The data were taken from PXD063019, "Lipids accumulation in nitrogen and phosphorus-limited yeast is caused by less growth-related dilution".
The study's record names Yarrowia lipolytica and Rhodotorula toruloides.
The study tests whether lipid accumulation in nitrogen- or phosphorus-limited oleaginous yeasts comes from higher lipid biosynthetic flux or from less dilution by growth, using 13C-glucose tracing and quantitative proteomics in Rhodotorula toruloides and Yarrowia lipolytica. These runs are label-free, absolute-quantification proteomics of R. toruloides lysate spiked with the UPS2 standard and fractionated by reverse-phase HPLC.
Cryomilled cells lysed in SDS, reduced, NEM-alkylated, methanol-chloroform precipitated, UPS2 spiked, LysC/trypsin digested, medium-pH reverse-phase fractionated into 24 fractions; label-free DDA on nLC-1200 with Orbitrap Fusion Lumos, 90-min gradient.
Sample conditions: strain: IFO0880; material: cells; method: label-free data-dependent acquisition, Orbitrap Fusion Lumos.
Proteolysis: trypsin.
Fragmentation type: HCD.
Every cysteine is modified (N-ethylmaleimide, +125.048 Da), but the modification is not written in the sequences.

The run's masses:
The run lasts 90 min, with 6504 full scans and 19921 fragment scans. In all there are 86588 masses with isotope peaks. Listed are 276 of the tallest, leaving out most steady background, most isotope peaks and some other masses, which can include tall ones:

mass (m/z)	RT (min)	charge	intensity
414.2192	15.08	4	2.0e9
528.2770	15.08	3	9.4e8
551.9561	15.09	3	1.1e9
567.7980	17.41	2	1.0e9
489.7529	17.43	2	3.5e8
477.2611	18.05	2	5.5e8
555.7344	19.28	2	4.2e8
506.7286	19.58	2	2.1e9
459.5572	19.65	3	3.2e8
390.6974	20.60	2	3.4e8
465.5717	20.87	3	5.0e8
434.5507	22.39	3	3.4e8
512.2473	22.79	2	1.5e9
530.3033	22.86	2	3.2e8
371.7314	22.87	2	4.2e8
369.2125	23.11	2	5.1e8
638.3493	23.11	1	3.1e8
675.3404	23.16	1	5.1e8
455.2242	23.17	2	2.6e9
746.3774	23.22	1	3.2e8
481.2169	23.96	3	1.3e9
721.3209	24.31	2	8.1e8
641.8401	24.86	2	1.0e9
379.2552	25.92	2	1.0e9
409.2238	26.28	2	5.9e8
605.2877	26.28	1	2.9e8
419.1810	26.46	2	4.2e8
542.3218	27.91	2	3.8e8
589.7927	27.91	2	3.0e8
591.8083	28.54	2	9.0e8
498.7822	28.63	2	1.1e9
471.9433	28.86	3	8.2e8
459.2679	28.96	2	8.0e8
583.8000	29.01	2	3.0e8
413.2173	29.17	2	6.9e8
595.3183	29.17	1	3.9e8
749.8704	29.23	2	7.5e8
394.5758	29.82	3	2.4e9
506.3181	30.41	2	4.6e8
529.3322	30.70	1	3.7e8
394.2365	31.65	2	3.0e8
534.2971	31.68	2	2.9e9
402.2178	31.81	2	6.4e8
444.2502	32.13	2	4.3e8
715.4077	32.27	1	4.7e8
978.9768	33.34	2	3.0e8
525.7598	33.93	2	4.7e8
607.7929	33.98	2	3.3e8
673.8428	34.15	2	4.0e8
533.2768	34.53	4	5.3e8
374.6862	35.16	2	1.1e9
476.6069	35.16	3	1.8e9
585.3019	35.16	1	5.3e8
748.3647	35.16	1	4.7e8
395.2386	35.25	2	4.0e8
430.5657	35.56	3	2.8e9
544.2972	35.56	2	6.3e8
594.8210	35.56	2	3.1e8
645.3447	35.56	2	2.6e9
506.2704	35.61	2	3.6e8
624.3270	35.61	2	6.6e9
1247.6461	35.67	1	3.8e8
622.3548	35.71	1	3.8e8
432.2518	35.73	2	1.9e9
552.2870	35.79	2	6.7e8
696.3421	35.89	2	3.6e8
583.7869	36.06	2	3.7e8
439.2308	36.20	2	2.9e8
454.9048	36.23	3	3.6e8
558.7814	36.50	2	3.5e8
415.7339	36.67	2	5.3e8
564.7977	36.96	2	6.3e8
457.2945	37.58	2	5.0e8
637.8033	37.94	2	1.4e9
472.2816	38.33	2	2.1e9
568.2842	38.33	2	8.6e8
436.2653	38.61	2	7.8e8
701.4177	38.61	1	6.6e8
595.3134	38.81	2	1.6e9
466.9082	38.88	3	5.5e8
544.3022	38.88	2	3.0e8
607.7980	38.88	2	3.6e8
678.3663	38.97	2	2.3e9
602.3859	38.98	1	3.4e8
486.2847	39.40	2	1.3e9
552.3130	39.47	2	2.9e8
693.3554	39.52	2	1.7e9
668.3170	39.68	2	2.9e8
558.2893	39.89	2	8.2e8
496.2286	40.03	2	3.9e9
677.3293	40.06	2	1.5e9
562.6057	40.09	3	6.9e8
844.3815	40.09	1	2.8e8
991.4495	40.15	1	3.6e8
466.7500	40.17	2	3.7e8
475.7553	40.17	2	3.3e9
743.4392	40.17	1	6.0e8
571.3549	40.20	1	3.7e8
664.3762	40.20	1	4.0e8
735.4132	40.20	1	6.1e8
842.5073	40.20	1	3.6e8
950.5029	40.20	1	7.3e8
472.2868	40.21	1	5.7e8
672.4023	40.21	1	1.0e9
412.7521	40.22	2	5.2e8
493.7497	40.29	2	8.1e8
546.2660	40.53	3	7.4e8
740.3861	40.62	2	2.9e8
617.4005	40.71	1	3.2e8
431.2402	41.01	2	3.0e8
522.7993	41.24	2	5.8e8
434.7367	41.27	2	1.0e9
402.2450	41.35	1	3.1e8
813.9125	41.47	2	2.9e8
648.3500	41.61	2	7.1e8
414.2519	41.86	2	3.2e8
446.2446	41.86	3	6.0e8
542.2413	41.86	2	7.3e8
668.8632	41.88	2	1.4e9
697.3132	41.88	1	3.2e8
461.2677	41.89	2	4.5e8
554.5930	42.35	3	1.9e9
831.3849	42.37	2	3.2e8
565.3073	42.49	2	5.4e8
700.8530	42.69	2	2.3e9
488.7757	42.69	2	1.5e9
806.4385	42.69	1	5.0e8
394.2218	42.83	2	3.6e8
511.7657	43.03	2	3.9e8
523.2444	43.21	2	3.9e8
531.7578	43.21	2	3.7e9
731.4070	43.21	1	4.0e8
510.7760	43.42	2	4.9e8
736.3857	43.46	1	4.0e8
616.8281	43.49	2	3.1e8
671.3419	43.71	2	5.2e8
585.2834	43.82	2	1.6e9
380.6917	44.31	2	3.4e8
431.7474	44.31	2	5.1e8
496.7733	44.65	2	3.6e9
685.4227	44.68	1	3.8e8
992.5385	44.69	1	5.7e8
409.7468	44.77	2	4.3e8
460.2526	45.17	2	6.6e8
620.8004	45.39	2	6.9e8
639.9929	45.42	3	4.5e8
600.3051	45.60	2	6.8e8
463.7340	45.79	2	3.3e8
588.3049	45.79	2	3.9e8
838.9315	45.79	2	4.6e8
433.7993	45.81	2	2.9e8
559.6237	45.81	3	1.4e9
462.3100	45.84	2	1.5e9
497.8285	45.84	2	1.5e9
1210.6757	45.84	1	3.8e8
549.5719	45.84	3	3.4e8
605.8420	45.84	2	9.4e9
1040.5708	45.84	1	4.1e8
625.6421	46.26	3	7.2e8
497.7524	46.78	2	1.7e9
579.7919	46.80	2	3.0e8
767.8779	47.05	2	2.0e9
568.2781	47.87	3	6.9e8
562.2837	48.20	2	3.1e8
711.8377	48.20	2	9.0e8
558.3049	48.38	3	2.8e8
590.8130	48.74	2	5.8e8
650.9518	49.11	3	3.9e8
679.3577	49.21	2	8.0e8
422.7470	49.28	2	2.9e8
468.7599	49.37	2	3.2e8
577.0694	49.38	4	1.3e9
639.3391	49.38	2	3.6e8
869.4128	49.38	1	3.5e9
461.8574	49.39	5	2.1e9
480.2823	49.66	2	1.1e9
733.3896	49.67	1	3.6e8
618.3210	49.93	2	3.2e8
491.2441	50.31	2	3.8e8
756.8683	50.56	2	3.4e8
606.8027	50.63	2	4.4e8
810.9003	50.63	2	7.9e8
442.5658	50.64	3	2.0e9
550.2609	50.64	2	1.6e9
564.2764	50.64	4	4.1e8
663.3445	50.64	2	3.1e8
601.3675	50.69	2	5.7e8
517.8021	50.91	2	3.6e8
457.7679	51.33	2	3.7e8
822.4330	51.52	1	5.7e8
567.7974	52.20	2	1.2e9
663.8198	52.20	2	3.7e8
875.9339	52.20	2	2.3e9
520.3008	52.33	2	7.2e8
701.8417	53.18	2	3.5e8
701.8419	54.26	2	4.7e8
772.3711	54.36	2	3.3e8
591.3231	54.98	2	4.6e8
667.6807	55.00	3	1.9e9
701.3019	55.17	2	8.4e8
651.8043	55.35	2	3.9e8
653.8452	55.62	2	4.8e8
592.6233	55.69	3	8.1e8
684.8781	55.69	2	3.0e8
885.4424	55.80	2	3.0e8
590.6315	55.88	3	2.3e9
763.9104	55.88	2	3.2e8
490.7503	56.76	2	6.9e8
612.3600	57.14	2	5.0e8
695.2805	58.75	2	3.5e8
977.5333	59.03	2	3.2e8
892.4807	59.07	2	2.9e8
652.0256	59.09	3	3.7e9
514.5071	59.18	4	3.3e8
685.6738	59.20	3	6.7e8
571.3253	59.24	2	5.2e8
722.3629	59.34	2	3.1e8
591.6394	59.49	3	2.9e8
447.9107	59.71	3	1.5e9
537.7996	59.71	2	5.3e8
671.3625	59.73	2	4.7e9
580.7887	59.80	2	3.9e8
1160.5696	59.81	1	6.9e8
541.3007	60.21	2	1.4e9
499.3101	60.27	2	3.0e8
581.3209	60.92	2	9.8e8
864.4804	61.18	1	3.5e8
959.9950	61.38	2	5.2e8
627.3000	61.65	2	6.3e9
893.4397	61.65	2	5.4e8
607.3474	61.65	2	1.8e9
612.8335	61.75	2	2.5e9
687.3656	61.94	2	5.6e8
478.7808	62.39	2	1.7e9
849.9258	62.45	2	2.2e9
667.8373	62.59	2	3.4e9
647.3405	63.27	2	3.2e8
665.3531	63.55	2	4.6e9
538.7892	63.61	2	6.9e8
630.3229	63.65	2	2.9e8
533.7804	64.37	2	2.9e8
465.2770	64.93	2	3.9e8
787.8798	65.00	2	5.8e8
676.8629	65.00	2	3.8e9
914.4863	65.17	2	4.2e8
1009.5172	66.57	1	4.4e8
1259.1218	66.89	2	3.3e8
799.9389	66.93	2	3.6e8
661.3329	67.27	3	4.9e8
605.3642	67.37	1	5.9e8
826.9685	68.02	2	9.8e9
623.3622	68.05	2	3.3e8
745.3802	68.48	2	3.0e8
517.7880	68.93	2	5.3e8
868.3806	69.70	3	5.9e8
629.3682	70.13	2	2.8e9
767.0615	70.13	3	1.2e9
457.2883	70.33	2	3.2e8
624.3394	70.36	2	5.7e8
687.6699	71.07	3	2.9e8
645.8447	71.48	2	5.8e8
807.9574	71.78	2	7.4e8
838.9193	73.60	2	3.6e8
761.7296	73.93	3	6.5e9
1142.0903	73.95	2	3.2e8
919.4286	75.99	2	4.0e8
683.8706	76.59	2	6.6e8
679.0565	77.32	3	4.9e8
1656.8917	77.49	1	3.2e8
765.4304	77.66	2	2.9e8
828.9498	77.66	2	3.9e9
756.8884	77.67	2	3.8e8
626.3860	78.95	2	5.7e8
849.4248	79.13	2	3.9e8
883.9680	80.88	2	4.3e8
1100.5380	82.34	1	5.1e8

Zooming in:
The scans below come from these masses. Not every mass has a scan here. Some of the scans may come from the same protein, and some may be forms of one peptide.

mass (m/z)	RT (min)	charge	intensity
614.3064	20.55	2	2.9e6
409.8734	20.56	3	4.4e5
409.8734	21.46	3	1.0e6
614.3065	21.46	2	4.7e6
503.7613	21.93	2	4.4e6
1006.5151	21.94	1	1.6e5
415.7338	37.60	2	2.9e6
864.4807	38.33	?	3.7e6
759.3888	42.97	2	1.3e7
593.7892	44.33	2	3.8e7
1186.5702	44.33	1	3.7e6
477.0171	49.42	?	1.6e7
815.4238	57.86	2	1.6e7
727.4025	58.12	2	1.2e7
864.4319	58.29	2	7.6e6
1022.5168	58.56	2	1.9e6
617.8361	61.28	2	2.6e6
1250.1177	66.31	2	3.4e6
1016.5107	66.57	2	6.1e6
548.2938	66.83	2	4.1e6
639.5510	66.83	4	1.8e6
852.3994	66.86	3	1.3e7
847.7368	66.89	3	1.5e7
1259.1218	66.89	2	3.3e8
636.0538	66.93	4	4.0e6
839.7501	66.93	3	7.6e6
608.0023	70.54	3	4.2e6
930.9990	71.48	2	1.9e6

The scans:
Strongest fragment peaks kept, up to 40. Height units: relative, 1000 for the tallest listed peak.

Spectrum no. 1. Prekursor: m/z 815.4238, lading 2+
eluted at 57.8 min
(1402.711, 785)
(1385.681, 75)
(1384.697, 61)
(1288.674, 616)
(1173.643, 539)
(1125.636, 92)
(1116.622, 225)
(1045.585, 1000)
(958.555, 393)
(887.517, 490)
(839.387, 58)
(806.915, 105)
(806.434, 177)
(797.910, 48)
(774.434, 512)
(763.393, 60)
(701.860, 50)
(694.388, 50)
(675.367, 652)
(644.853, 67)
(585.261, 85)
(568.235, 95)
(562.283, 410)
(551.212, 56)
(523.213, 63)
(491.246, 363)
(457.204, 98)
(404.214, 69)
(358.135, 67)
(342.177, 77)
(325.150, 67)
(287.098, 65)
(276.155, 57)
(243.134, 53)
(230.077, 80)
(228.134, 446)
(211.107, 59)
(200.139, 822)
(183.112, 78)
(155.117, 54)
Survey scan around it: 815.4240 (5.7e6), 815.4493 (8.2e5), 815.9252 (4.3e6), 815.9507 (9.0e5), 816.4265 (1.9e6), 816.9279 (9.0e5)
Assigned peaks:
- y10, 1045.585
- a2, 200.139
- y14, 1402.711
- y6, 675.367
- y13, 1288.674
- y12, 1173.643
- y7, 774.434
- y8, 887.517
- b2, 228.134
- y5, 562.283
- y9, 958.555
- y4, 491.246
- y11, 1116.622
- prec-NH3 2+, 806.915
- b4, 457.204
- b6-NH3, 568.235
- b6, 585.261
- int ND, 230.077
- b3, 342.177
- y14-NH3, 1385.681
- y3, 404.214
- b3-NH3, 325.150
- int NDGA, 358.135
- int NDG, 287.098
- y14-H2O, 1384.697
- b2-NH3, 211.107
- b9-NH3, 839.387
- y2, 276.155
- y14 2+, 701.860
Top hit: NLNDGASALVLASQEK (confident)
Protein: acetyl-CoA C-acetyltransferase (AAT19DRAFT_8678, A0A2T0AI07)

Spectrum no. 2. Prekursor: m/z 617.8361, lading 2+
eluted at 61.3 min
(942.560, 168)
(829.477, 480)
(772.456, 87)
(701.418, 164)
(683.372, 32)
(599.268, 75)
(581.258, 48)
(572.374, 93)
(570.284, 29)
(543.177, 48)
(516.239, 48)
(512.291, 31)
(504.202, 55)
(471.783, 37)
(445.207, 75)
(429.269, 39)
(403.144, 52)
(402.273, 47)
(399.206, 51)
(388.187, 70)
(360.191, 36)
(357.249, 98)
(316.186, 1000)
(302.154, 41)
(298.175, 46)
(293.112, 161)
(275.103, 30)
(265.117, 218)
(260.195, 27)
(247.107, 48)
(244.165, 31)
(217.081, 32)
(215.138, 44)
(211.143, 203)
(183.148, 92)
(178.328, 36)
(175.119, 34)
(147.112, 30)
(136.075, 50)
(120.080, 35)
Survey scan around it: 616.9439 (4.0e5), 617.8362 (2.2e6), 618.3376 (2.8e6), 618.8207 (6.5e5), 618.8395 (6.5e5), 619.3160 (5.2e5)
Assigned peaks:
- y9, 829.477
- a2, 265.117
- y10, 942.560
- y7, 701.418
- b2, 293.112
- y6, 572.374
- y8, 772.456
- b4-H2O, 445.207
- b3-H2O, 388.187
- imm. Y, 136.075
- b5-H2O, 516.239
- y4, 402.273
- y10 2+, 471.783
- y1, 147.112
- b2-H2O, 275.103
- y2, 260.195
Top hit: EYLGAEAVAALK (confident)
Protein: Selenoprotein O (RHTO0S_04e08240g, A0A061AQ77)

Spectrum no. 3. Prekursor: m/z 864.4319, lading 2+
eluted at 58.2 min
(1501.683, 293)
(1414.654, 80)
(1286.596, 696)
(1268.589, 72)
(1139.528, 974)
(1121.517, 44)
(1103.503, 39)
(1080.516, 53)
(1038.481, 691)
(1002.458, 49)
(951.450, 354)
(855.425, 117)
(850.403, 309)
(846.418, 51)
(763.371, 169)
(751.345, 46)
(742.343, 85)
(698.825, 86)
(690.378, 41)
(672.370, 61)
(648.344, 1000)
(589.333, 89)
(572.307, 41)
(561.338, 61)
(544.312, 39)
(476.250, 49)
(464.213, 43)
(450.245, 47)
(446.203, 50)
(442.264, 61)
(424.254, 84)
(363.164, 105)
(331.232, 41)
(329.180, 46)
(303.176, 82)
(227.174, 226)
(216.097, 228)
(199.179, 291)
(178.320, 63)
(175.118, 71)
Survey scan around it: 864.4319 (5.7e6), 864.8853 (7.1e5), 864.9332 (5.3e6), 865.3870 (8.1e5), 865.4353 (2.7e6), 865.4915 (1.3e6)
Assigned peaks:
- y5, 648.344
- y10, 1139.528
- y11, 1286.596
- y9, 1038.481
- y8, 951.450
- y7, 850.403
- y13, 1501.683
- a2, 199.179
- int SQ, 216.097
- b2, 227.174
- y6, 763.371
- prec-H2O 2+, 855.425
- int SQF, 363.164
- b5, 589.333
- y12-H2O 2+, 698.825
- y13-H2O 2+, 742.343
- b4-H2O, 424.254
- y2, 303.176
- y12, 1414.654
- y11-H2O, 1268.589
- y1, 175.118
- b4, 442.264
- b6-H2O, 672.370
- a5, 561.338
- b10, 1080.516
- int LSQF, 476.250
- y3, 450.245
- y13 2+, 751.345
- int LSQ, 329.180
- y10-H2O, 1121.517
- int SQFT, 464.213
- b5-NH3, 572.307
- b6, 690.378
Top hit: LLSQFTSTSDPTFQR (confident)
Protein: Selenoprotein O (RHTO0S_04e08240g, A0A061AQ77)

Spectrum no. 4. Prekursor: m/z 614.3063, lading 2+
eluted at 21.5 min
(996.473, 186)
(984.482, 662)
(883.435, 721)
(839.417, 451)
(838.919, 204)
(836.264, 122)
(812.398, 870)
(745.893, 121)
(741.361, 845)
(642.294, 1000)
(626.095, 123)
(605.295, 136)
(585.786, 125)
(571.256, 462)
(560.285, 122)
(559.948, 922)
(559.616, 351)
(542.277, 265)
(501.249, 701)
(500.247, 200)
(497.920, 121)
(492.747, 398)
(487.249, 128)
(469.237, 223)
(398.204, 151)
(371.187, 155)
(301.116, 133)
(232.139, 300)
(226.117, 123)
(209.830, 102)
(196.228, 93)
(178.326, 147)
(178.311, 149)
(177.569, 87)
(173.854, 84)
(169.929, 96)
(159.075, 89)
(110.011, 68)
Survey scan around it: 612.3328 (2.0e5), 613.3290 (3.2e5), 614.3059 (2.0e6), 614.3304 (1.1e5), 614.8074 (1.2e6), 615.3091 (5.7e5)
Assigned peaks:
- y6, 642.294
- y8, 812.398
- y7, 741.361
- y9, 883.435
- y10, 984.482
- y5, 571.256
- y10 2+, 492.747
- y2, 232.139
- y11 2+, 542.277
- b6-H2O, 469.237
- b11, 996.473
- y7 2+, 371.187
- b5-H2O, 398.204
- prec-H2O 2+, 605.295
- b6, 487.249
- b3-H2O, 226.117
- int AS, 159.075
Top hit: GSVTAAVASHDGR (confident)
Protein: BY PROTMAP: gi|814543081|emb|CEQ39458.1| SPOSA6832_00967 [Sporidiobolus salmonicolor] (FGENESH: predicted gene_6.392, A0A0K3CCY6)

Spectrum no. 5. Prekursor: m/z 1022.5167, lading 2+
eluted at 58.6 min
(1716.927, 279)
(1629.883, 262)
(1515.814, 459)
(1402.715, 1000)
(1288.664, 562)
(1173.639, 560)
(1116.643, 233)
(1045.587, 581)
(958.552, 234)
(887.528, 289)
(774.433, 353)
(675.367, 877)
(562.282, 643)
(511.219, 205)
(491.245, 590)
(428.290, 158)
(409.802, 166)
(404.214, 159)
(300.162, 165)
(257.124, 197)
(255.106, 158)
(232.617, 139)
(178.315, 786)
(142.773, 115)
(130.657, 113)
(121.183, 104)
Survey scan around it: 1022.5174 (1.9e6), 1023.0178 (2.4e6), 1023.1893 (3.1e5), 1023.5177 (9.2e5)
Compared with scan 1, this peptide measures about 414.19 Da heavier. The peaks in common include scan 1's y6, y7, y8, y9, y10, y12, y13 and y14.
Assigned peaks:
- y14, 1402.715
- y6, 675.367
- y5, 562.282
- y4, 491.245
- y10, 1045.587
- y13, 1288.664
- y12, 1173.639
- y15, 1515.814
- y7, 774.433
- y8, 887.528
- y9, 958.552
- b6-H2O, 511.219
- b3, 257.124
- y3, 404.214
Top hit: AANASNLNDGASALVLASQEK (confident)
Protein: acetyl-CoA C-acetyltransferase (AAT19DRAFT_8678, A0A2T0AI07)

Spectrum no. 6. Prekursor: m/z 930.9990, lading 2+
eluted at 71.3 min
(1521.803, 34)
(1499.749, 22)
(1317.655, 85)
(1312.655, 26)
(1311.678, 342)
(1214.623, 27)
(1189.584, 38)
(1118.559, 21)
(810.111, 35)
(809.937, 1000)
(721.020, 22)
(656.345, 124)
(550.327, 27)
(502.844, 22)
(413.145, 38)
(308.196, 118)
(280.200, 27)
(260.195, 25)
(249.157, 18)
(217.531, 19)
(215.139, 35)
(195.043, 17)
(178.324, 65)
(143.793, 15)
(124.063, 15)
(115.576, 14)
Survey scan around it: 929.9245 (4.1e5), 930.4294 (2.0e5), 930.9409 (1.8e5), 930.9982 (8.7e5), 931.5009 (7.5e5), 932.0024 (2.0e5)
Assigned peaks:
- y15 2+, 809.937
- y12, 1311.678
- y12 2+, 656.345
- int LPP, 308.196
- a2, 215.139
- y14, 1521.803
- y11, 1214.623
- b5, 550.327
- y2, 260.195
Top hit: ELPPLPPTPVQTTDDLK (probable)
Protein: Exonuclease V-a 5' deoxyribonuclease-domain containing protein (AAT19DRAFT_10702, A0A2S9ZZI5)

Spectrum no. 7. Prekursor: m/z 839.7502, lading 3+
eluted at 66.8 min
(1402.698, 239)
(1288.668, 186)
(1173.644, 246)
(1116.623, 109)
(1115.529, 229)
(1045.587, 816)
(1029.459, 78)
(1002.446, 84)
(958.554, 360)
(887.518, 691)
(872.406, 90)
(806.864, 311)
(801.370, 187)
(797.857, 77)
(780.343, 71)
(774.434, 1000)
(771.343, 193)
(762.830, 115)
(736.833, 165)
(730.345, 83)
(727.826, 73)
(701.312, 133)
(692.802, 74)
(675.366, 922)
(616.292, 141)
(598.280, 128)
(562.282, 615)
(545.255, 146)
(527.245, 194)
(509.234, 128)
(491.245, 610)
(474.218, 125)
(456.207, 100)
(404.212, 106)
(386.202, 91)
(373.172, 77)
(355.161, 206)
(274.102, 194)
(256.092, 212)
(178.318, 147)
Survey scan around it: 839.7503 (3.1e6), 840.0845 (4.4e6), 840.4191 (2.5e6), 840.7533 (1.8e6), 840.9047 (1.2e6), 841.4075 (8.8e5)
Against scan 5, the neutral mass is about 473.21 Da heavier. Shared peaks include scan 5's y5, y6, y7, y8, y9, y10, y12 and y13.
Assigned peaks:
- y7, 774.434
- y6, 675.366
- y10, 1045.587
- y8, 887.518
- y5, 562.282
- y4, 491.245
- y9, 958.554
- y12, 1173.644
- b12, 1115.529
- b3-H2O, 256.092
- b4-H2O, 355.161
- b3, 274.102
- b6-H2O, 527.245
- b9, 801.370
- y13, 1288.668
- b6, 545.255
- b7, 616.292
- b7-H2O, 598.280
- b5, 474.218
- y11, 1116.623
- y3, 404.212
- b5-H2O, 456.207
- y3-H2O, 386.202
- b11, 1002.446
- b4, 373.172
Top hit: DGTVTAANASNLNDGASALVLASQEK (confident)
Protein: acetyl-CoA C-acetyltransferase (AAT19DRAFT_8678, A0A2T0AI07)

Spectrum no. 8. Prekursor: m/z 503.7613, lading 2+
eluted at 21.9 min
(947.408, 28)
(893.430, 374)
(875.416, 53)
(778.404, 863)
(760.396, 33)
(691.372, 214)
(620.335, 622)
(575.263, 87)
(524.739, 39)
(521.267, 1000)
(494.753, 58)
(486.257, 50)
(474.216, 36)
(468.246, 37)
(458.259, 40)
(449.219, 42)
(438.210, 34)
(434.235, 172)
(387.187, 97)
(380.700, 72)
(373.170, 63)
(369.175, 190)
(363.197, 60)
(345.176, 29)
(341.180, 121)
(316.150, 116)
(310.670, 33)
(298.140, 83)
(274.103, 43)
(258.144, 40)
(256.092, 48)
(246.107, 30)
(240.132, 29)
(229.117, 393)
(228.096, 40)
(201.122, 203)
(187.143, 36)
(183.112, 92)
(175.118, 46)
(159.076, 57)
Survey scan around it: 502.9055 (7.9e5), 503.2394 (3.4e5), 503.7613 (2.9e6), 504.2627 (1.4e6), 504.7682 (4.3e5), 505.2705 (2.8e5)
Assigned peaks:
- y5, 521.267
- y8, 778.404
- y6, 620.335
- b2, 229.117
- y9, 893.430
- y7, 691.372
- a2, 201.122
- b4-H2O, 369.175
- y4, 434.235
- b3, 316.150
- b4, 387.187
- b3-H2O, 298.140
- y8-H2O 2+, 380.700
- int DSAV, 373.170
- y3, 363.197
- prec-H2O 2+, 494.753
- int SA, 159.076
- y9-H2O, 875.416
- b5, 486.257
- int DSA-H2O, 256.092
- y1, 175.118
- int DSA, 274.103
- a5, 458.259
- int SAV, 258.144
- int SAS-H2O, 228.096
- b5-H2O, 468.246
- y9-H2O 2+, 438.210
- y8-H2O, 760.396
- y6 2+, 310.670
- int SAS, 246.107
- int SAVS, 345.176
- int SAV-H2O, 240.132
Top hit: LDSAVSASTR (confident)
Protein: RNA helicase (FGENESH: predicted gene_5.250, A0A0K3CAT6)

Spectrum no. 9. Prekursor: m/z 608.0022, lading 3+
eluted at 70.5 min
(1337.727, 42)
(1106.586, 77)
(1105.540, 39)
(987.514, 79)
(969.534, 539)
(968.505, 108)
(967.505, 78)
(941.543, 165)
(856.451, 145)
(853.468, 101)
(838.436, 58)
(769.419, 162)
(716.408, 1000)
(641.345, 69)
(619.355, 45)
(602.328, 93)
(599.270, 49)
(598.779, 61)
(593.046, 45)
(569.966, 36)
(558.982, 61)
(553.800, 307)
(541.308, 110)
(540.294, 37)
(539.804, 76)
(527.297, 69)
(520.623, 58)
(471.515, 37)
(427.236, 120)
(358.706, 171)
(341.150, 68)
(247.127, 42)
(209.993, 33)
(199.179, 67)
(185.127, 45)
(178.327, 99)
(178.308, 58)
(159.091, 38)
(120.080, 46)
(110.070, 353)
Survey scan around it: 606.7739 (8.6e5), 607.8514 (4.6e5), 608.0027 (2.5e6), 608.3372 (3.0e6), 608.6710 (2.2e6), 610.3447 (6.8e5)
Assigned peaks:
- y6, 716.408
- b9, 969.534
- imm. H, 110.070
- b10 2+, 553.800
- y6 2+, 358.706
- a9, 941.543
- b7, 769.419
- b8, 856.451
- y7 2+, 427.236
- b5, 541.308
- y7, 853.468
- b11 2+, 602.328
- b10, 1106.586
- y9 2+, 527.297
- y11 2+, 641.345
- b8-H2O, 838.436
- b2-NH3 2+, 120.080
- y5, 619.355
Top hit: RVGIDIDSIHPSIRPF (probable)
Protein: BY PROTMAP: gi|472582346|gb|EMS20038.1| cytosolic Fe-S cluster assembly factor NAR1 [Rhodosporidium toruloides NP11] gi|647400251|emb|CDR45544.1| RHTO0S11e01816g1_1 [Rhodosporidium toruloides] (FGENESH: predicted gene_3.64, A0A0K3CAS8)

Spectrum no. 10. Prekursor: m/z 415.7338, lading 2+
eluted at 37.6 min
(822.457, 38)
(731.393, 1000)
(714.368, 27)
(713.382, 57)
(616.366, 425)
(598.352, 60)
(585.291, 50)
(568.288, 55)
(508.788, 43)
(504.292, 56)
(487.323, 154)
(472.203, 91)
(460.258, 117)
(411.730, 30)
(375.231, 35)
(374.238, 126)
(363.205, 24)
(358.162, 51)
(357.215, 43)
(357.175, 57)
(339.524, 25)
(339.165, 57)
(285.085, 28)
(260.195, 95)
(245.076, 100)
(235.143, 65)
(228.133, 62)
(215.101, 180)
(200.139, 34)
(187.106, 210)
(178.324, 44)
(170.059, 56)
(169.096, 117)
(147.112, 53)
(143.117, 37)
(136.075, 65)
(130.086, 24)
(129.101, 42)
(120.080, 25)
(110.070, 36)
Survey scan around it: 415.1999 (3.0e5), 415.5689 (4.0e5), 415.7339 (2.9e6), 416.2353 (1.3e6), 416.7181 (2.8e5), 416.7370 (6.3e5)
Assigned peaks:
- y6, 731.393
- y5, 616.366
- a2, 187.106
- b2, 215.101
- y4, 487.323
- y3, 374.238
- int DE, 245.076
- y2, 260.195
- int DELN, 472.203
- int LN, 228.133
- y5-H2O, 598.352
- int ELN, 357.175
- y6-H2O, 713.382
- int ELN-H2O, 339.165
- y1, 147.112
- int DEL, 358.162
- y3-NH3, 357.215
- y1-H2O, 129.101
- int LN-CO, 200.139
- y6-NH3, 714.368
- y1-NH3, 130.086
Top hit: VDELNLK (confident)
Protein: acetyl-CoA C-acetyltransferase (AAT19DRAFT_8678, A0A2T0AI07)

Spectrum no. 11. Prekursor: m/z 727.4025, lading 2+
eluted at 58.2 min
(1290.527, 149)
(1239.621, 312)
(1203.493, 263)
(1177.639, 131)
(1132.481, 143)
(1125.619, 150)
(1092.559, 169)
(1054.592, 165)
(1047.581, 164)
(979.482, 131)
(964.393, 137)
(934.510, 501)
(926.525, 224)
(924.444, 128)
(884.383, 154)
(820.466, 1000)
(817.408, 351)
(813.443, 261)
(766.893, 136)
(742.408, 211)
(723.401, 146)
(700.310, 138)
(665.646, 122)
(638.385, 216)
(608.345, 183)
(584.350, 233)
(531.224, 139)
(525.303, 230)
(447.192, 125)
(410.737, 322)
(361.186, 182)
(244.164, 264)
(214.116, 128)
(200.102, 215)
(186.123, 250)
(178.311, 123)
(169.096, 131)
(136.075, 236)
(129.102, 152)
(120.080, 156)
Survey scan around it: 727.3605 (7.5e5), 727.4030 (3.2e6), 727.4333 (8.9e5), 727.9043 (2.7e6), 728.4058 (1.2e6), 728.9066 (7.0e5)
Assigned peaks:
- y2, 244.164
- y8, 813.443
- y5-NH3, 525.303
- y9, 926.525
- y7, 742.408
- y10, 1054.592
- y1-H2O, 129.102
- y11, 1125.619
Top hit: GSIAAQLAAEGQIPK (probable)
Protein: RHTO0S07e09296g1_1 (RHTO0S_07e09296g, A0A061AZV2)
Apparently also in the isolation window: LAM[Oxidation]DVTSDDPALNPPHTLGAK, charge 3, m/z 727.03; its peaks: y8 820.466, y9 934.510, b9 964.393, y10 1047.581, b11 1132.481

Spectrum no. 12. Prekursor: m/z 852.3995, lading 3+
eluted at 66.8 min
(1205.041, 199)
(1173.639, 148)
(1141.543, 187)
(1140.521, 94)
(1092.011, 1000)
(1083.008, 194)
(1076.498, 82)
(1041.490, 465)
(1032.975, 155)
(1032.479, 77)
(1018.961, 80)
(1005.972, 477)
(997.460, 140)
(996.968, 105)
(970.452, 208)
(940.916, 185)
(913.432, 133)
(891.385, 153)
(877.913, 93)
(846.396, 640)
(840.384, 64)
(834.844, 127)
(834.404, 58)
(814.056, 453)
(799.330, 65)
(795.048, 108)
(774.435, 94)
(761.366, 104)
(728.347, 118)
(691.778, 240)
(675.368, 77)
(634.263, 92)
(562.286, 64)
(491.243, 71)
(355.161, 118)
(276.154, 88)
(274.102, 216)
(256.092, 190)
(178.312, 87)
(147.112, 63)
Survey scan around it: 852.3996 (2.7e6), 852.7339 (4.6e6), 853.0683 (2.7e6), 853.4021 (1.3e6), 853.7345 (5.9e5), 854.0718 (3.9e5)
Against scan 7, this peptide measures about 37.95 Da heavier. Recurring here: that scan's b3, y4, y5, y6, y7 and y12.
Assigned peaks:
- y22 2+, 1092.011
- prec-H2O 3+, 846.396
- y20 2+, 1005.972
- y21 2+, 1041.490
- y25 3+, 814.056
- b3, 274.102
- y19 2+, 970.452
- y22-H2O 2+, 1083.008
- b3-H2O, 256.092
- y23 2+, 1141.543
- y21-NH3 2+, 1032.975
- y12, 1173.639
- y20-NH3 2+, 997.460
- y18 2+, 913.432
- b4-H2O, 355.161
- y24 3+, 795.048
- y20-H2O 2+, 996.968
- y23 3+, 761.366
- y7, 774.435
- y17 2+, 877.913
- y2, 276.154
- y21-H2O 2+, 1032.479
- y6, 675.368
- y4, 491.243
- y5, 562.286
- y1, 147.112
- y16 2+, 834.404
Top hit: DGTVTAANASNLNDGASALVLASQEK + a calcium ion in place of two protons (+37.947 Da) (site open) (probable)
Protein: acetyl-CoA C-acetyltransferase (AAT19DRAFT_8678, A0A2T0AI07)

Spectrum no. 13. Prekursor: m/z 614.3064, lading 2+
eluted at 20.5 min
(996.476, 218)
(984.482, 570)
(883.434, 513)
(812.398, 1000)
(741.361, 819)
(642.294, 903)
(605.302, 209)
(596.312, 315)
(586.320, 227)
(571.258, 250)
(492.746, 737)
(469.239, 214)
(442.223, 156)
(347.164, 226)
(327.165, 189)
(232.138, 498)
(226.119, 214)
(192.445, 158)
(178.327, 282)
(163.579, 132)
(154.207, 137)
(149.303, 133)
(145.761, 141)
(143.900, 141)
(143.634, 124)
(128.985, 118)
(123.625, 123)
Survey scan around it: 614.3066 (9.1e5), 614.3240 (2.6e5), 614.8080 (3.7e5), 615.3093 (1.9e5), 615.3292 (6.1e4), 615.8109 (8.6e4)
Same precursor as scan 4. The peaks in common include that scan's y2, y5, y6, y7, y8, y9, y10 and y10 2+.
Assigned peaks:
- y8, 812.398
- y6, 642.294
- y7, 741.361
- y10 2+, 492.746
- y10, 984.482
- y9, 883.434
- y2, 232.138
- y5, 571.258
- b7, 586.320
- y3, 347.164
- b11, 996.476
- b6-H2O, 469.239
- b3-H2O, 226.119
- prec-H2O 2+, 605.302
- b4-H2O, 327.165
- y9 2+, 442.223
Top hit: GSVTAAVASHDGR (confident)
Protein: BY PROTMAP: gi|814543081|emb|CEQ39458.1| SPOSA6832_00967 [Sporidiobolus salmonicolor] (FGENESH: predicted gene_6.392, A0A0K3CCY6)

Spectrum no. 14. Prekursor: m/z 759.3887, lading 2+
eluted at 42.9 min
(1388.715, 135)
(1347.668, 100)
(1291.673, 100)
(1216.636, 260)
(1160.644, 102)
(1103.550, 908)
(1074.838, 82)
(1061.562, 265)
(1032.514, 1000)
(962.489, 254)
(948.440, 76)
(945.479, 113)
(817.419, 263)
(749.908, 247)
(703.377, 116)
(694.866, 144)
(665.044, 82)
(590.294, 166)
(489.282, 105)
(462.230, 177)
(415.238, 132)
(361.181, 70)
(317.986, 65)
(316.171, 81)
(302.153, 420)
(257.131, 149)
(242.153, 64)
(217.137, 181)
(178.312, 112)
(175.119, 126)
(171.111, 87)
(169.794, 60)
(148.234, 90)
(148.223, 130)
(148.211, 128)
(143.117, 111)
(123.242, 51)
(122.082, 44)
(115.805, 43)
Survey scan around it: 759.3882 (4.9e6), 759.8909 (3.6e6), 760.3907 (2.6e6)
Assigned peaks:
- y9, 1032.514
- y10, 1103.550
- b3, 302.153
- y7, 817.419
- y11, 1216.636
- y4, 462.230
- y5, 590.294
- b4, 415.238
- y1, 175.119
- y6, 703.377
- y8, 945.479
- a2, 143.117
- y12, 1347.668
- b2, 171.111
- int MLA, 316.171
- y3, 361.181
- int IQ, 242.153
Top hit: AVMLASQNIQTGQ[Deamidated]R (probable)
Protein: acetyl-CoA C-acetyltransferase (AAT19DRAFT_8678, A0A2T0AI07)

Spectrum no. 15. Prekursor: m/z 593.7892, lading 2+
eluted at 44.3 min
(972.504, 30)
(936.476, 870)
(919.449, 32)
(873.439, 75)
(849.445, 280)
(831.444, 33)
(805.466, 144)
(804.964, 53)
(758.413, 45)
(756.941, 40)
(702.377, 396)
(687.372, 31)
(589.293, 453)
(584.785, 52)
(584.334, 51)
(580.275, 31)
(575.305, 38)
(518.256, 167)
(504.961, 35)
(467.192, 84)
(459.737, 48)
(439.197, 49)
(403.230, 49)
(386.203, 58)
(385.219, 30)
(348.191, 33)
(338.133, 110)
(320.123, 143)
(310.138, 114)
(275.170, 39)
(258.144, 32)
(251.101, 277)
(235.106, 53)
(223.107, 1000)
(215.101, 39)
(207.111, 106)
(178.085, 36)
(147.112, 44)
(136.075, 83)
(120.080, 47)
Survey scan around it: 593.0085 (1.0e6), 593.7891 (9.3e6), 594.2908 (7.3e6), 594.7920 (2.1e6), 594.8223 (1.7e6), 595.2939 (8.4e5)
Assigned peaks:
- a2, 223.107
- y8, 936.476
- y5, 589.293
- y6, 702.377
- y7, 849.445
- b2, 251.101
- y4, 518.256
- b3-H2O, 320.123
- a3, 310.138
- b3, 338.133
- int SF-CO, 207.111
- b4-H2O, 467.192
- imm. Y, 136.075
- y3-NH3, 386.203
- int SF, 235.106
- prec-H2O 2+, 584.785
- y3, 403.230
- y8-H2O 2+, 459.737
- imm. F, 120.080
- y1, 147.112
- y2, 275.170
- int SFL, 348.191
- y8-NH3, 919.449
- y2-NH3, 258.144
- b5-H2O, 580.275
- y3-H2O, 385.219
Top hit: SYSFLADQQK (confident)
Protein: rRNA biogenesis protein RRP36 (RHTO0S_11e04918g, A0A061B7A5)

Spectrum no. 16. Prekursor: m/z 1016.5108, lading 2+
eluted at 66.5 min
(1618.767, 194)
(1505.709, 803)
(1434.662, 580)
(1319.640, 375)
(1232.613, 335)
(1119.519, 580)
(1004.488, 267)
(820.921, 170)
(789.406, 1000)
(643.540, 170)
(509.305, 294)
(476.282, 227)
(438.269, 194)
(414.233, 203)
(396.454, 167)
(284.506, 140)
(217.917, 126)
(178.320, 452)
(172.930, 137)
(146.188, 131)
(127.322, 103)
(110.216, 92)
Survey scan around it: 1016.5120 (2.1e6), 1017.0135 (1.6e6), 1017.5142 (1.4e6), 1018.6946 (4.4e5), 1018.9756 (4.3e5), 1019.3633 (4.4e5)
Assigned peaks:
- y7, 789.406
- y14, 1505.709
- y13, 1434.662
- y10, 1119.519
- y12, 1319.640
- y11, 1232.613
- b6-H2O, 509.305
- y9, 1004.488
- y4, 476.282
- b5, 414.233
- y15, 1618.767
Top hit: AIAASLADSLDSQPSELTSR (probable)
Protein: Exonuclease V-a 5' deoxyribonuclease-domain containing protein (AAT19DRAFT_10702, A0A2S9ZZI5)

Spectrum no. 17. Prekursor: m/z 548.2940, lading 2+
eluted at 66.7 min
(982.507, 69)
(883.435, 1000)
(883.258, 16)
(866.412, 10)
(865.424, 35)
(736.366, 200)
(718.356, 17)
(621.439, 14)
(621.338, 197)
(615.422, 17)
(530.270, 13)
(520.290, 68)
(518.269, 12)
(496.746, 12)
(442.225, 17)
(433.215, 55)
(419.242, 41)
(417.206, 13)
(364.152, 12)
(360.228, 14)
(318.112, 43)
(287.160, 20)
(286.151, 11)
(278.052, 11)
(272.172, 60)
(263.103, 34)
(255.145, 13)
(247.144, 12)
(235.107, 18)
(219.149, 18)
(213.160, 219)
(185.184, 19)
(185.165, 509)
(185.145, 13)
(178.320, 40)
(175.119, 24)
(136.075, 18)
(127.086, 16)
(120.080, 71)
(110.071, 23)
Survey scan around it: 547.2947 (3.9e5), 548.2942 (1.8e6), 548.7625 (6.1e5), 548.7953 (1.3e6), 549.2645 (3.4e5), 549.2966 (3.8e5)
Assigned peaks:
- y7, 883.435
- a2, 185.165
- b2, 213.160
- y6, 736.366
- y5, 621.338
- imm. F, 120.080
- y8, 982.507
- y4, 520.290
- y2, 272.172
- y7-H2O 2+, 433.215
- y3, 419.242
- y7-H2O, 865.424
- int FD, 263.103
- y1, 175.119
- int VF-CO, 219.149
- int FD-CO, 235.107
- y6-H2O, 718.356
- y7 2+, 442.225
- b3, 360.228
- y2-NH3, 255.145
- int FDT, 364.152
- int VF, 247.144
- y7-NH3, 866.412
Top hit: LVFDTTFPR (confident)
Protein: BY PROTMAP: gi|472582346|gb|EMS20038.1| cytosolic Fe-S cluster assembly factor NAR1 [Rhodosporidium toruloides NP11] gi|647400251|emb|CDR45544.1| RHTO0S11e01816g1_1 [Rhodosporidium toruloides] (FGENESH: predicted gene_3.64, A0A0K3CAS8)

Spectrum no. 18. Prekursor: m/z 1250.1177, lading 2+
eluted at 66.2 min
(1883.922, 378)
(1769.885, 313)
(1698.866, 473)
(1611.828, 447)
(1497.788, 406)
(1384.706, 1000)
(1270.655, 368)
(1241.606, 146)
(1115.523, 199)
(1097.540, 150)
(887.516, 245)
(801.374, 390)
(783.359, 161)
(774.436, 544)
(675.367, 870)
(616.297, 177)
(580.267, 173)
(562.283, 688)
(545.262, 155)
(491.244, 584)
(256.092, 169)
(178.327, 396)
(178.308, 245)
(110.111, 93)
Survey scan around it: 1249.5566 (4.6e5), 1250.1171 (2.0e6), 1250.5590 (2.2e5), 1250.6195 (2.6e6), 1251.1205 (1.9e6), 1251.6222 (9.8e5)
Assigned peaks:
- y14, 1384.706
- y6, 675.367
- y5, 562.283
- y4, 491.244
- y7, 774.436
- y17, 1698.866
- y16, 1611.828
- y15, 1497.788
- b9, 801.374
- y19, 1883.922
- y13, 1270.655
- y18, 1769.885
- y8, 887.516
- b12, 1115.523
- b7, 616.297
- b3-H2O, 256.092
- b9-H2O, 783.359
- b6, 545.262
- prec-NH3 2+, 1241.606
Top hit: DGTVTAANASNLND[Dehydrated]GASALVLASQEK (possible) / DGTVTAANASNLNDGAS[Dehydrated]ALVLASQEK (possible)
These differ only in where the modification sits.
Protein: acetyl-CoA C-acetyltransferase (AAT19DRAFT_8678, A0A2T0AI07)

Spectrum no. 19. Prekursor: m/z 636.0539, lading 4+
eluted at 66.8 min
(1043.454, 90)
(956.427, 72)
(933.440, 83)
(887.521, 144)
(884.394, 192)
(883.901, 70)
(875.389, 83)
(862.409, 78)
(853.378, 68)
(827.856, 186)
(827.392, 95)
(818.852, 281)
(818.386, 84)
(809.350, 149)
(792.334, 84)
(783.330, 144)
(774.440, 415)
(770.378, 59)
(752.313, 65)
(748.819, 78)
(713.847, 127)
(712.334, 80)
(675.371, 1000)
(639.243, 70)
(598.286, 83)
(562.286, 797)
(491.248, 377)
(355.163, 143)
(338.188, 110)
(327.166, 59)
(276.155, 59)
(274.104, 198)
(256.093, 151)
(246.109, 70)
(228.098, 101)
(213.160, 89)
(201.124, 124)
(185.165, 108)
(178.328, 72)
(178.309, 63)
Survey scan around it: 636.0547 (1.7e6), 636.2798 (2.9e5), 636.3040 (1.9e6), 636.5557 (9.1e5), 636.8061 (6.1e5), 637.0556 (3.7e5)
Assigned peaks:
- y6, 675.371
- y5, 562.286
- y7, 774.440
- y4, 491.248
- b3, 274.104
- b3-H2O, 256.093
- y8, 887.521
- b4-H2O, 355.163
- y14 2+, 713.847
- int TV, 201.124
- y6 2+, 338.188
- int LV-CO, 185.165
- y16 2+, 827.392
- int LV, 213.160
- y16-H2O 2+, 818.386
- b7-H2O, 598.286
- b8-H2O, 712.334
- y17-NH3 2+, 862.409
- a3, 246.109
- y2, 276.155
- y15 2+, 770.378
Top hit: DGTVTAANASNLNDGASALVLASQEK with an aluminium ion in place of three protons (+23.958 Da); the site is not settled (possible)
Protein: acetyl-CoA C-acetyltransferase (AAT19DRAFT_8678, A0A2T0AI07), if the peptide is right

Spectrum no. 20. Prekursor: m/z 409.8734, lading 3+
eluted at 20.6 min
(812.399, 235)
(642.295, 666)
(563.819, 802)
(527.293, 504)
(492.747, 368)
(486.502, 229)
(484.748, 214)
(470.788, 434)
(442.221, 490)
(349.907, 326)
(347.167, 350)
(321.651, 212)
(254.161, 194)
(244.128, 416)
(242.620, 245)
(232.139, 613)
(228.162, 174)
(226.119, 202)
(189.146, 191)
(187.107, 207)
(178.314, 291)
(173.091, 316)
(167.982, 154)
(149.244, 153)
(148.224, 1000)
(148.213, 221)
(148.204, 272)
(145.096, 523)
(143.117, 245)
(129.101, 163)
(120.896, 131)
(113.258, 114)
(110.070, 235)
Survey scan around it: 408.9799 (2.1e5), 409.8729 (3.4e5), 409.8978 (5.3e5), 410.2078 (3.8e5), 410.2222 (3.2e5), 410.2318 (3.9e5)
Same neutral mass as scan 13, at another charge and at about the same time. Shared peaks include that scan's y2, y3, y6, y8, y9 2+ and y10 2+.
Assigned peaks:
- y6, 642.295
- y2, 232.139
- y9 2+, 442.221
- b3, 244.128
- y10 2+, 492.747
- y3, 347.167
- y4 2+, 242.620
- imm. H, 110.070
- y8, 812.399
- y6 2+, 321.651
- b3-H2O, 226.119
Top hit: GSVTAAVASHDGR (confident)
Protein: BY PROTMAP: gi|814543081|emb|CEQ39458.1| SPOSA6832_00967 [Sporidiobolus salmonicolor] (FGENESH: predicted gene_6.392, A0A0K3CCY6)

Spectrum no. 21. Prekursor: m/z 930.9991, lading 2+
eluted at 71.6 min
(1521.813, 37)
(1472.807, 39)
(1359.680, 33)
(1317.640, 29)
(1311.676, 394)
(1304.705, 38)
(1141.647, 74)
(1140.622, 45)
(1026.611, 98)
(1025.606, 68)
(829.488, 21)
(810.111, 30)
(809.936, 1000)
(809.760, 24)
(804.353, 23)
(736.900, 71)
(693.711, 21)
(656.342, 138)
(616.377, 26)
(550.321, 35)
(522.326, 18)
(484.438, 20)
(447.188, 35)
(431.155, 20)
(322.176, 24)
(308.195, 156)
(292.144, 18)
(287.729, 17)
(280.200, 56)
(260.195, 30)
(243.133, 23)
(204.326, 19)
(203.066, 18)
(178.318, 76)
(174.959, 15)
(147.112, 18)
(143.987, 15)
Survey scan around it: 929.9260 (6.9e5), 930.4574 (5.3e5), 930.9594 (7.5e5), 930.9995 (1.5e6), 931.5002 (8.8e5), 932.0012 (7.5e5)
The same precursor as scan 6 and at about the same time. Shared peaks include that scan's b5, y2, y12, y12 2+, y14 and y15 2+.
Assigned peaks:
- y15 2+, 809.936
- y12, 1311.676
- int LPP, 308.195
- y12 2+, 656.342
- y14, 1521.813
- b5, 550.321
- y2, 260.195
- b3-H2O, 322.176
- b2, 243.133
- y1, 147.112
- a5, 522.326
Top hit: ELPPLPPTPVQTTDDLK (probable)
Protein: Exonuclease V-a 5' deoxyribonuclease-domain containing protein (AAT19DRAFT_10702, A0A2S9ZZI5)

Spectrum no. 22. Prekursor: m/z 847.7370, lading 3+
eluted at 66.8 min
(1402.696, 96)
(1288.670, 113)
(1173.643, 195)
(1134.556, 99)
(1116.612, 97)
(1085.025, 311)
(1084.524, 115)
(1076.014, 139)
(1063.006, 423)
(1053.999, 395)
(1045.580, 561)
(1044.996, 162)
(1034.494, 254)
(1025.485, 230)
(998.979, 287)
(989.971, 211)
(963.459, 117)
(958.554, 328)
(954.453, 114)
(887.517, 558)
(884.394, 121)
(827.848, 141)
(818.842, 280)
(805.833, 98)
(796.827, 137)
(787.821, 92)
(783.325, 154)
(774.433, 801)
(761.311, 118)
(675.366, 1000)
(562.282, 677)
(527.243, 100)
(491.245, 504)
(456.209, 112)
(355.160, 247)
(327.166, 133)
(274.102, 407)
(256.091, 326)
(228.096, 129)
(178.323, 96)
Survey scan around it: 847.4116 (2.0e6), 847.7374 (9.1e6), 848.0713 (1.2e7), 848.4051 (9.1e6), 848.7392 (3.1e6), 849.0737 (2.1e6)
Assigned peaks: no ion series assigned
Top hit: no peptide assigned

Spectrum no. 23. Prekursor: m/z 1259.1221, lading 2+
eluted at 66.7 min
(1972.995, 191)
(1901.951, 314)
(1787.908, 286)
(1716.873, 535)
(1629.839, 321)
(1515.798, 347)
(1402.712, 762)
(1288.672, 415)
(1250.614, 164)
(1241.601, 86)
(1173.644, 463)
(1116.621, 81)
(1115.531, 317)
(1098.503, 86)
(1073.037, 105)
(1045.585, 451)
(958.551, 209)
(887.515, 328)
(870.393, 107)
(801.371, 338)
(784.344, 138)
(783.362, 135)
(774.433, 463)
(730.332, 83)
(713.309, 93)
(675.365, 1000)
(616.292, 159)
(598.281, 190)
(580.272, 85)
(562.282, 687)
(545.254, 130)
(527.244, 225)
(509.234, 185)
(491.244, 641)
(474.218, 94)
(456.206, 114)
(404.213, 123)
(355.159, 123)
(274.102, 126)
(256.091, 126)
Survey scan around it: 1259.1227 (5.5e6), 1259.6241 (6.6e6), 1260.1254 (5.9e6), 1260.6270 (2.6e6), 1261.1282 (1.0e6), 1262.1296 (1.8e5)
Same neutral mass as scan 7, in a different charge state and at about the same time. The peaks in common include scan 7's y6, y7, y8, y9, y10, y11, y12 and y13.
Assigned peaks:
- y6, 675.365
- y14, 1402.712
- y5, 562.282
- y4, 491.244
- y17, 1716.873
- y7, 774.433
- y12, 1173.644
- y10, 1045.585
- y13, 1288.672
- y15, 1515.798
- b9, 801.371
- y8, 887.515
- y16, 1629.839
- b12, 1115.531
- y19, 1901.951
- y18, 1787.908
- b6-H2O, 527.244
- y9, 958.551
- y20, 1972.995
- b7-H2O, 598.281
- prec-NH3 2+, 1250.614
- b7, 616.292
- b9-NH3, 784.344
- b9-H2O, 783.362
- b6, 545.254
- b3, 274.102
- b3-H2O, 256.091
- y3, 404.213
- b4-H2O, 355.159
- b5-H2O, 456.206
- b10-H2O, 870.393
- y22 2+, 1073.037
- b5, 474.218
- b8-NH3, 713.309
- b12-NH3, 1098.503
- b8, 730.332
- y11, 1116.621
Top hit: DGTVTAANASNLNDGASALVLASQEK (confident)
Protein: acetyl-CoA C-acetyltransferase (AAT19DRAFT_8678, A0A2T0AI07)

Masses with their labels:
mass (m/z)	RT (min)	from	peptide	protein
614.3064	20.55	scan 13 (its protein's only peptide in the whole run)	GSVTAAVASHDGR	BY PROTMAP: gi|814543081|emb|CEQ39458.1| SPOSA6832_00967 [Sporidiobolus salmonicolor] (A0A0K3CCY6) (rests on one peptide)
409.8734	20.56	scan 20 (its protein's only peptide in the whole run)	GSVTAAVASHDGR	BY PROTMAP: gi|814543081|emb|CEQ39458.1| SPOSA6832_00967 [Sporidiobolus salmonicolor] (A0A0K3CCY6) (rests on one peptide)
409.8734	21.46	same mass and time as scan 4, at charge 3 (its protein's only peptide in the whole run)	GSVTAAVASHDGR	BY PROTMAP: gi|814543081|emb|CEQ39458.1| SPOSA6832_00967 [Sporidiobolus salmonicolor] (A0A0K3CCY6) (rests on one peptide)
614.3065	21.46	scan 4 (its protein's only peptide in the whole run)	GSVTAAVASHDGR	BY PROTMAP: gi|814543081|emb|CEQ39458.1| SPOSA6832_00967 [Sporidiobolus salmonicolor] (A0A0K3CCY6) (rests on one peptide)
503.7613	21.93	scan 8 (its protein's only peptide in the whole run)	LDSAVSASTR	RNA helicase (A0A0K3CAT6) (rests on one peptide)
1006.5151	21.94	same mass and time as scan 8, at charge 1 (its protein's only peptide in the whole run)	LDSAVSASTR	RNA helicase (A0A0K3CAT6) (rests on one peptide)
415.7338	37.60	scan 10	VDELNLK	acetyl-CoA C-acetyltransferase (A0A2T0AI07)
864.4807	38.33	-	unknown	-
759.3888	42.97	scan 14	AVMLASQNIQTGQ[Deamidated]R	acetyl-CoA C-acetyltransferase (A0A2T0AI07)
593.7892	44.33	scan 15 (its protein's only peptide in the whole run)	SYSFLADQQK	rRNA biogenesis protein RRP36 (A0A061B7A5) (rests on one peptide)
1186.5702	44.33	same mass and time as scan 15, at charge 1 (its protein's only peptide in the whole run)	SYSFLADQQK	rRNA biogenesis protein RRP36 (A0A061B7A5) (rests on one peptide)
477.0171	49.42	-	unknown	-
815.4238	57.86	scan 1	NLNDGASALVLASQEK	acetyl-CoA C-acetyltransferase (A0A2T0AI07)
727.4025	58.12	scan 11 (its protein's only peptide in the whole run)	GSIAAQLAAEGQIPK	RHTO0S07e09296g1_1 (A0A061AZV2) (rests on one peptide)
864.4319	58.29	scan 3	LLSQFTSTSDPTFQR	Selenoprotein O (A0A061AQ77)
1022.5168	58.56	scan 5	AANASNLNDGASALVLASQEK	acetyl-CoA C-acetyltransferase (A0A2T0AI07)
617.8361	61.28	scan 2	EYLGAEAVAALK	Selenoprotein O (A0A061AQ77)
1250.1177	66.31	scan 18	DGTVTAANASNLND[Dehydrated]GASALVLASQEK (site uncertain)	acetyl-CoA C-acetyltransferase (A0A2T0AI07)
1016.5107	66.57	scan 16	AIAASLADSLDSQPSELTSR	Exonuclease V-a 5' deoxyribonuclease-domain containing protein (A0A2S9ZZI5)
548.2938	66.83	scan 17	LVFDTTFPR	BY PROTMAP: gi|472582346|gb|EMS20038.1| cytosolic Fe-S cluster assembly factor NAR1 [Rhodosporidium toruloides NP11] gi|647400251|emb|CDR45544.1| RHTO0S11e01816g1_1 [Rhodosporidium toruloides] (A0A0K3CAS8)
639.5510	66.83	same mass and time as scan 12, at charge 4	DGTVTAANASNLNDGASALVLASQEK with a calcium ion in place of two protons (+37.947 Da); the site is not settled	acetyl-CoA C-acetyltransferase (A0A2T0AI07)
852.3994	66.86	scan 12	DGTVTAANASNLNDGASALVLASQEK plus a calcium ion in place of two protons (+37.947 Da), site not determined	acetyl-CoA C-acetyltransferase (A0A2T0AI07)
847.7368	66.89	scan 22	unknown	-
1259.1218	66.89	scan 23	DGTVTAANASNLNDGASALVLASQEK	acetyl-CoA C-acetyltransferase (A0A2T0AI07)
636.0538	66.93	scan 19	DGTVTAANASNLNDGASALVLASQEK, carrying an aluminium ion in place of three protons (+23.958 Da) at an undetermined site (only a guess)	acetyl-CoA C-acetyltransferase (A0A2T0AI07), if the peptide is right
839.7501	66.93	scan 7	DGTVTAANASNLNDGASALVLASQEK	acetyl-CoA C-acetyltransferase (A0A2T0AI07)
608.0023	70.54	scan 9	RVGIDIDSIHPSIRPF	BY PROTMAP: gi|472582346|gb|EMS20038.1| cytosolic Fe-S cluster assembly factor NAR1 [Rhodosporidium toruloides NP11] gi|647400251|emb|CDR45544.1| RHTO0S11e01816g1_1 [Rhodosporidium toruloides] (A0A0K3CAS8)
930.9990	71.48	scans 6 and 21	ELPPLPPTPVQTTDDLK	Exonuclease V-a 5' deoxyribonuclease-domain containing protein (A0A2S9ZZI5)

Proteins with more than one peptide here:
- Scans 1, 5, 7, 10, 12, 14, 18 and 23: 5 peptides of acetyl-CoA C-acetyltransferase (AAT19DRAFT_8678, A0A2T0AI07). These scans cover residues 161-174 and 302-334 of its 454 residues. Scan 19 may belong here too.
- Scans 2 and 3: 2 peptides of Selenoprotein O (RHTO0S_04e08240g, A0A061AQ77). These scans cover residues 291-302 and 572-586 of its 722 residues.
- Scans 6, 16 and 21: 2 peptides of Exonuclease V-a 5' deoxyribonuclease-domain containing protein (AAT19DRAFT_10702, A0A2S9ZZI5). These scans cover residues 239-255 and 491-510 of its 742 residues.
- Scans 9 and 17: 2 peptides of BY PROTMAP: gi|472582346|gb|EMS20038.1| cytosolic Fe-S cluster assembly factor NAR1 [Rhodosporidium toruloides NP11] gi|647400251|emb|CDR45544.1| RHTO0S11e01816g1_1 [Rhodosporidium toruloides] (FGENESH: predicted gene_3.64, A0A0K3CAS8). These scans cover residues 154-162 and 624-639 of its 695 residues.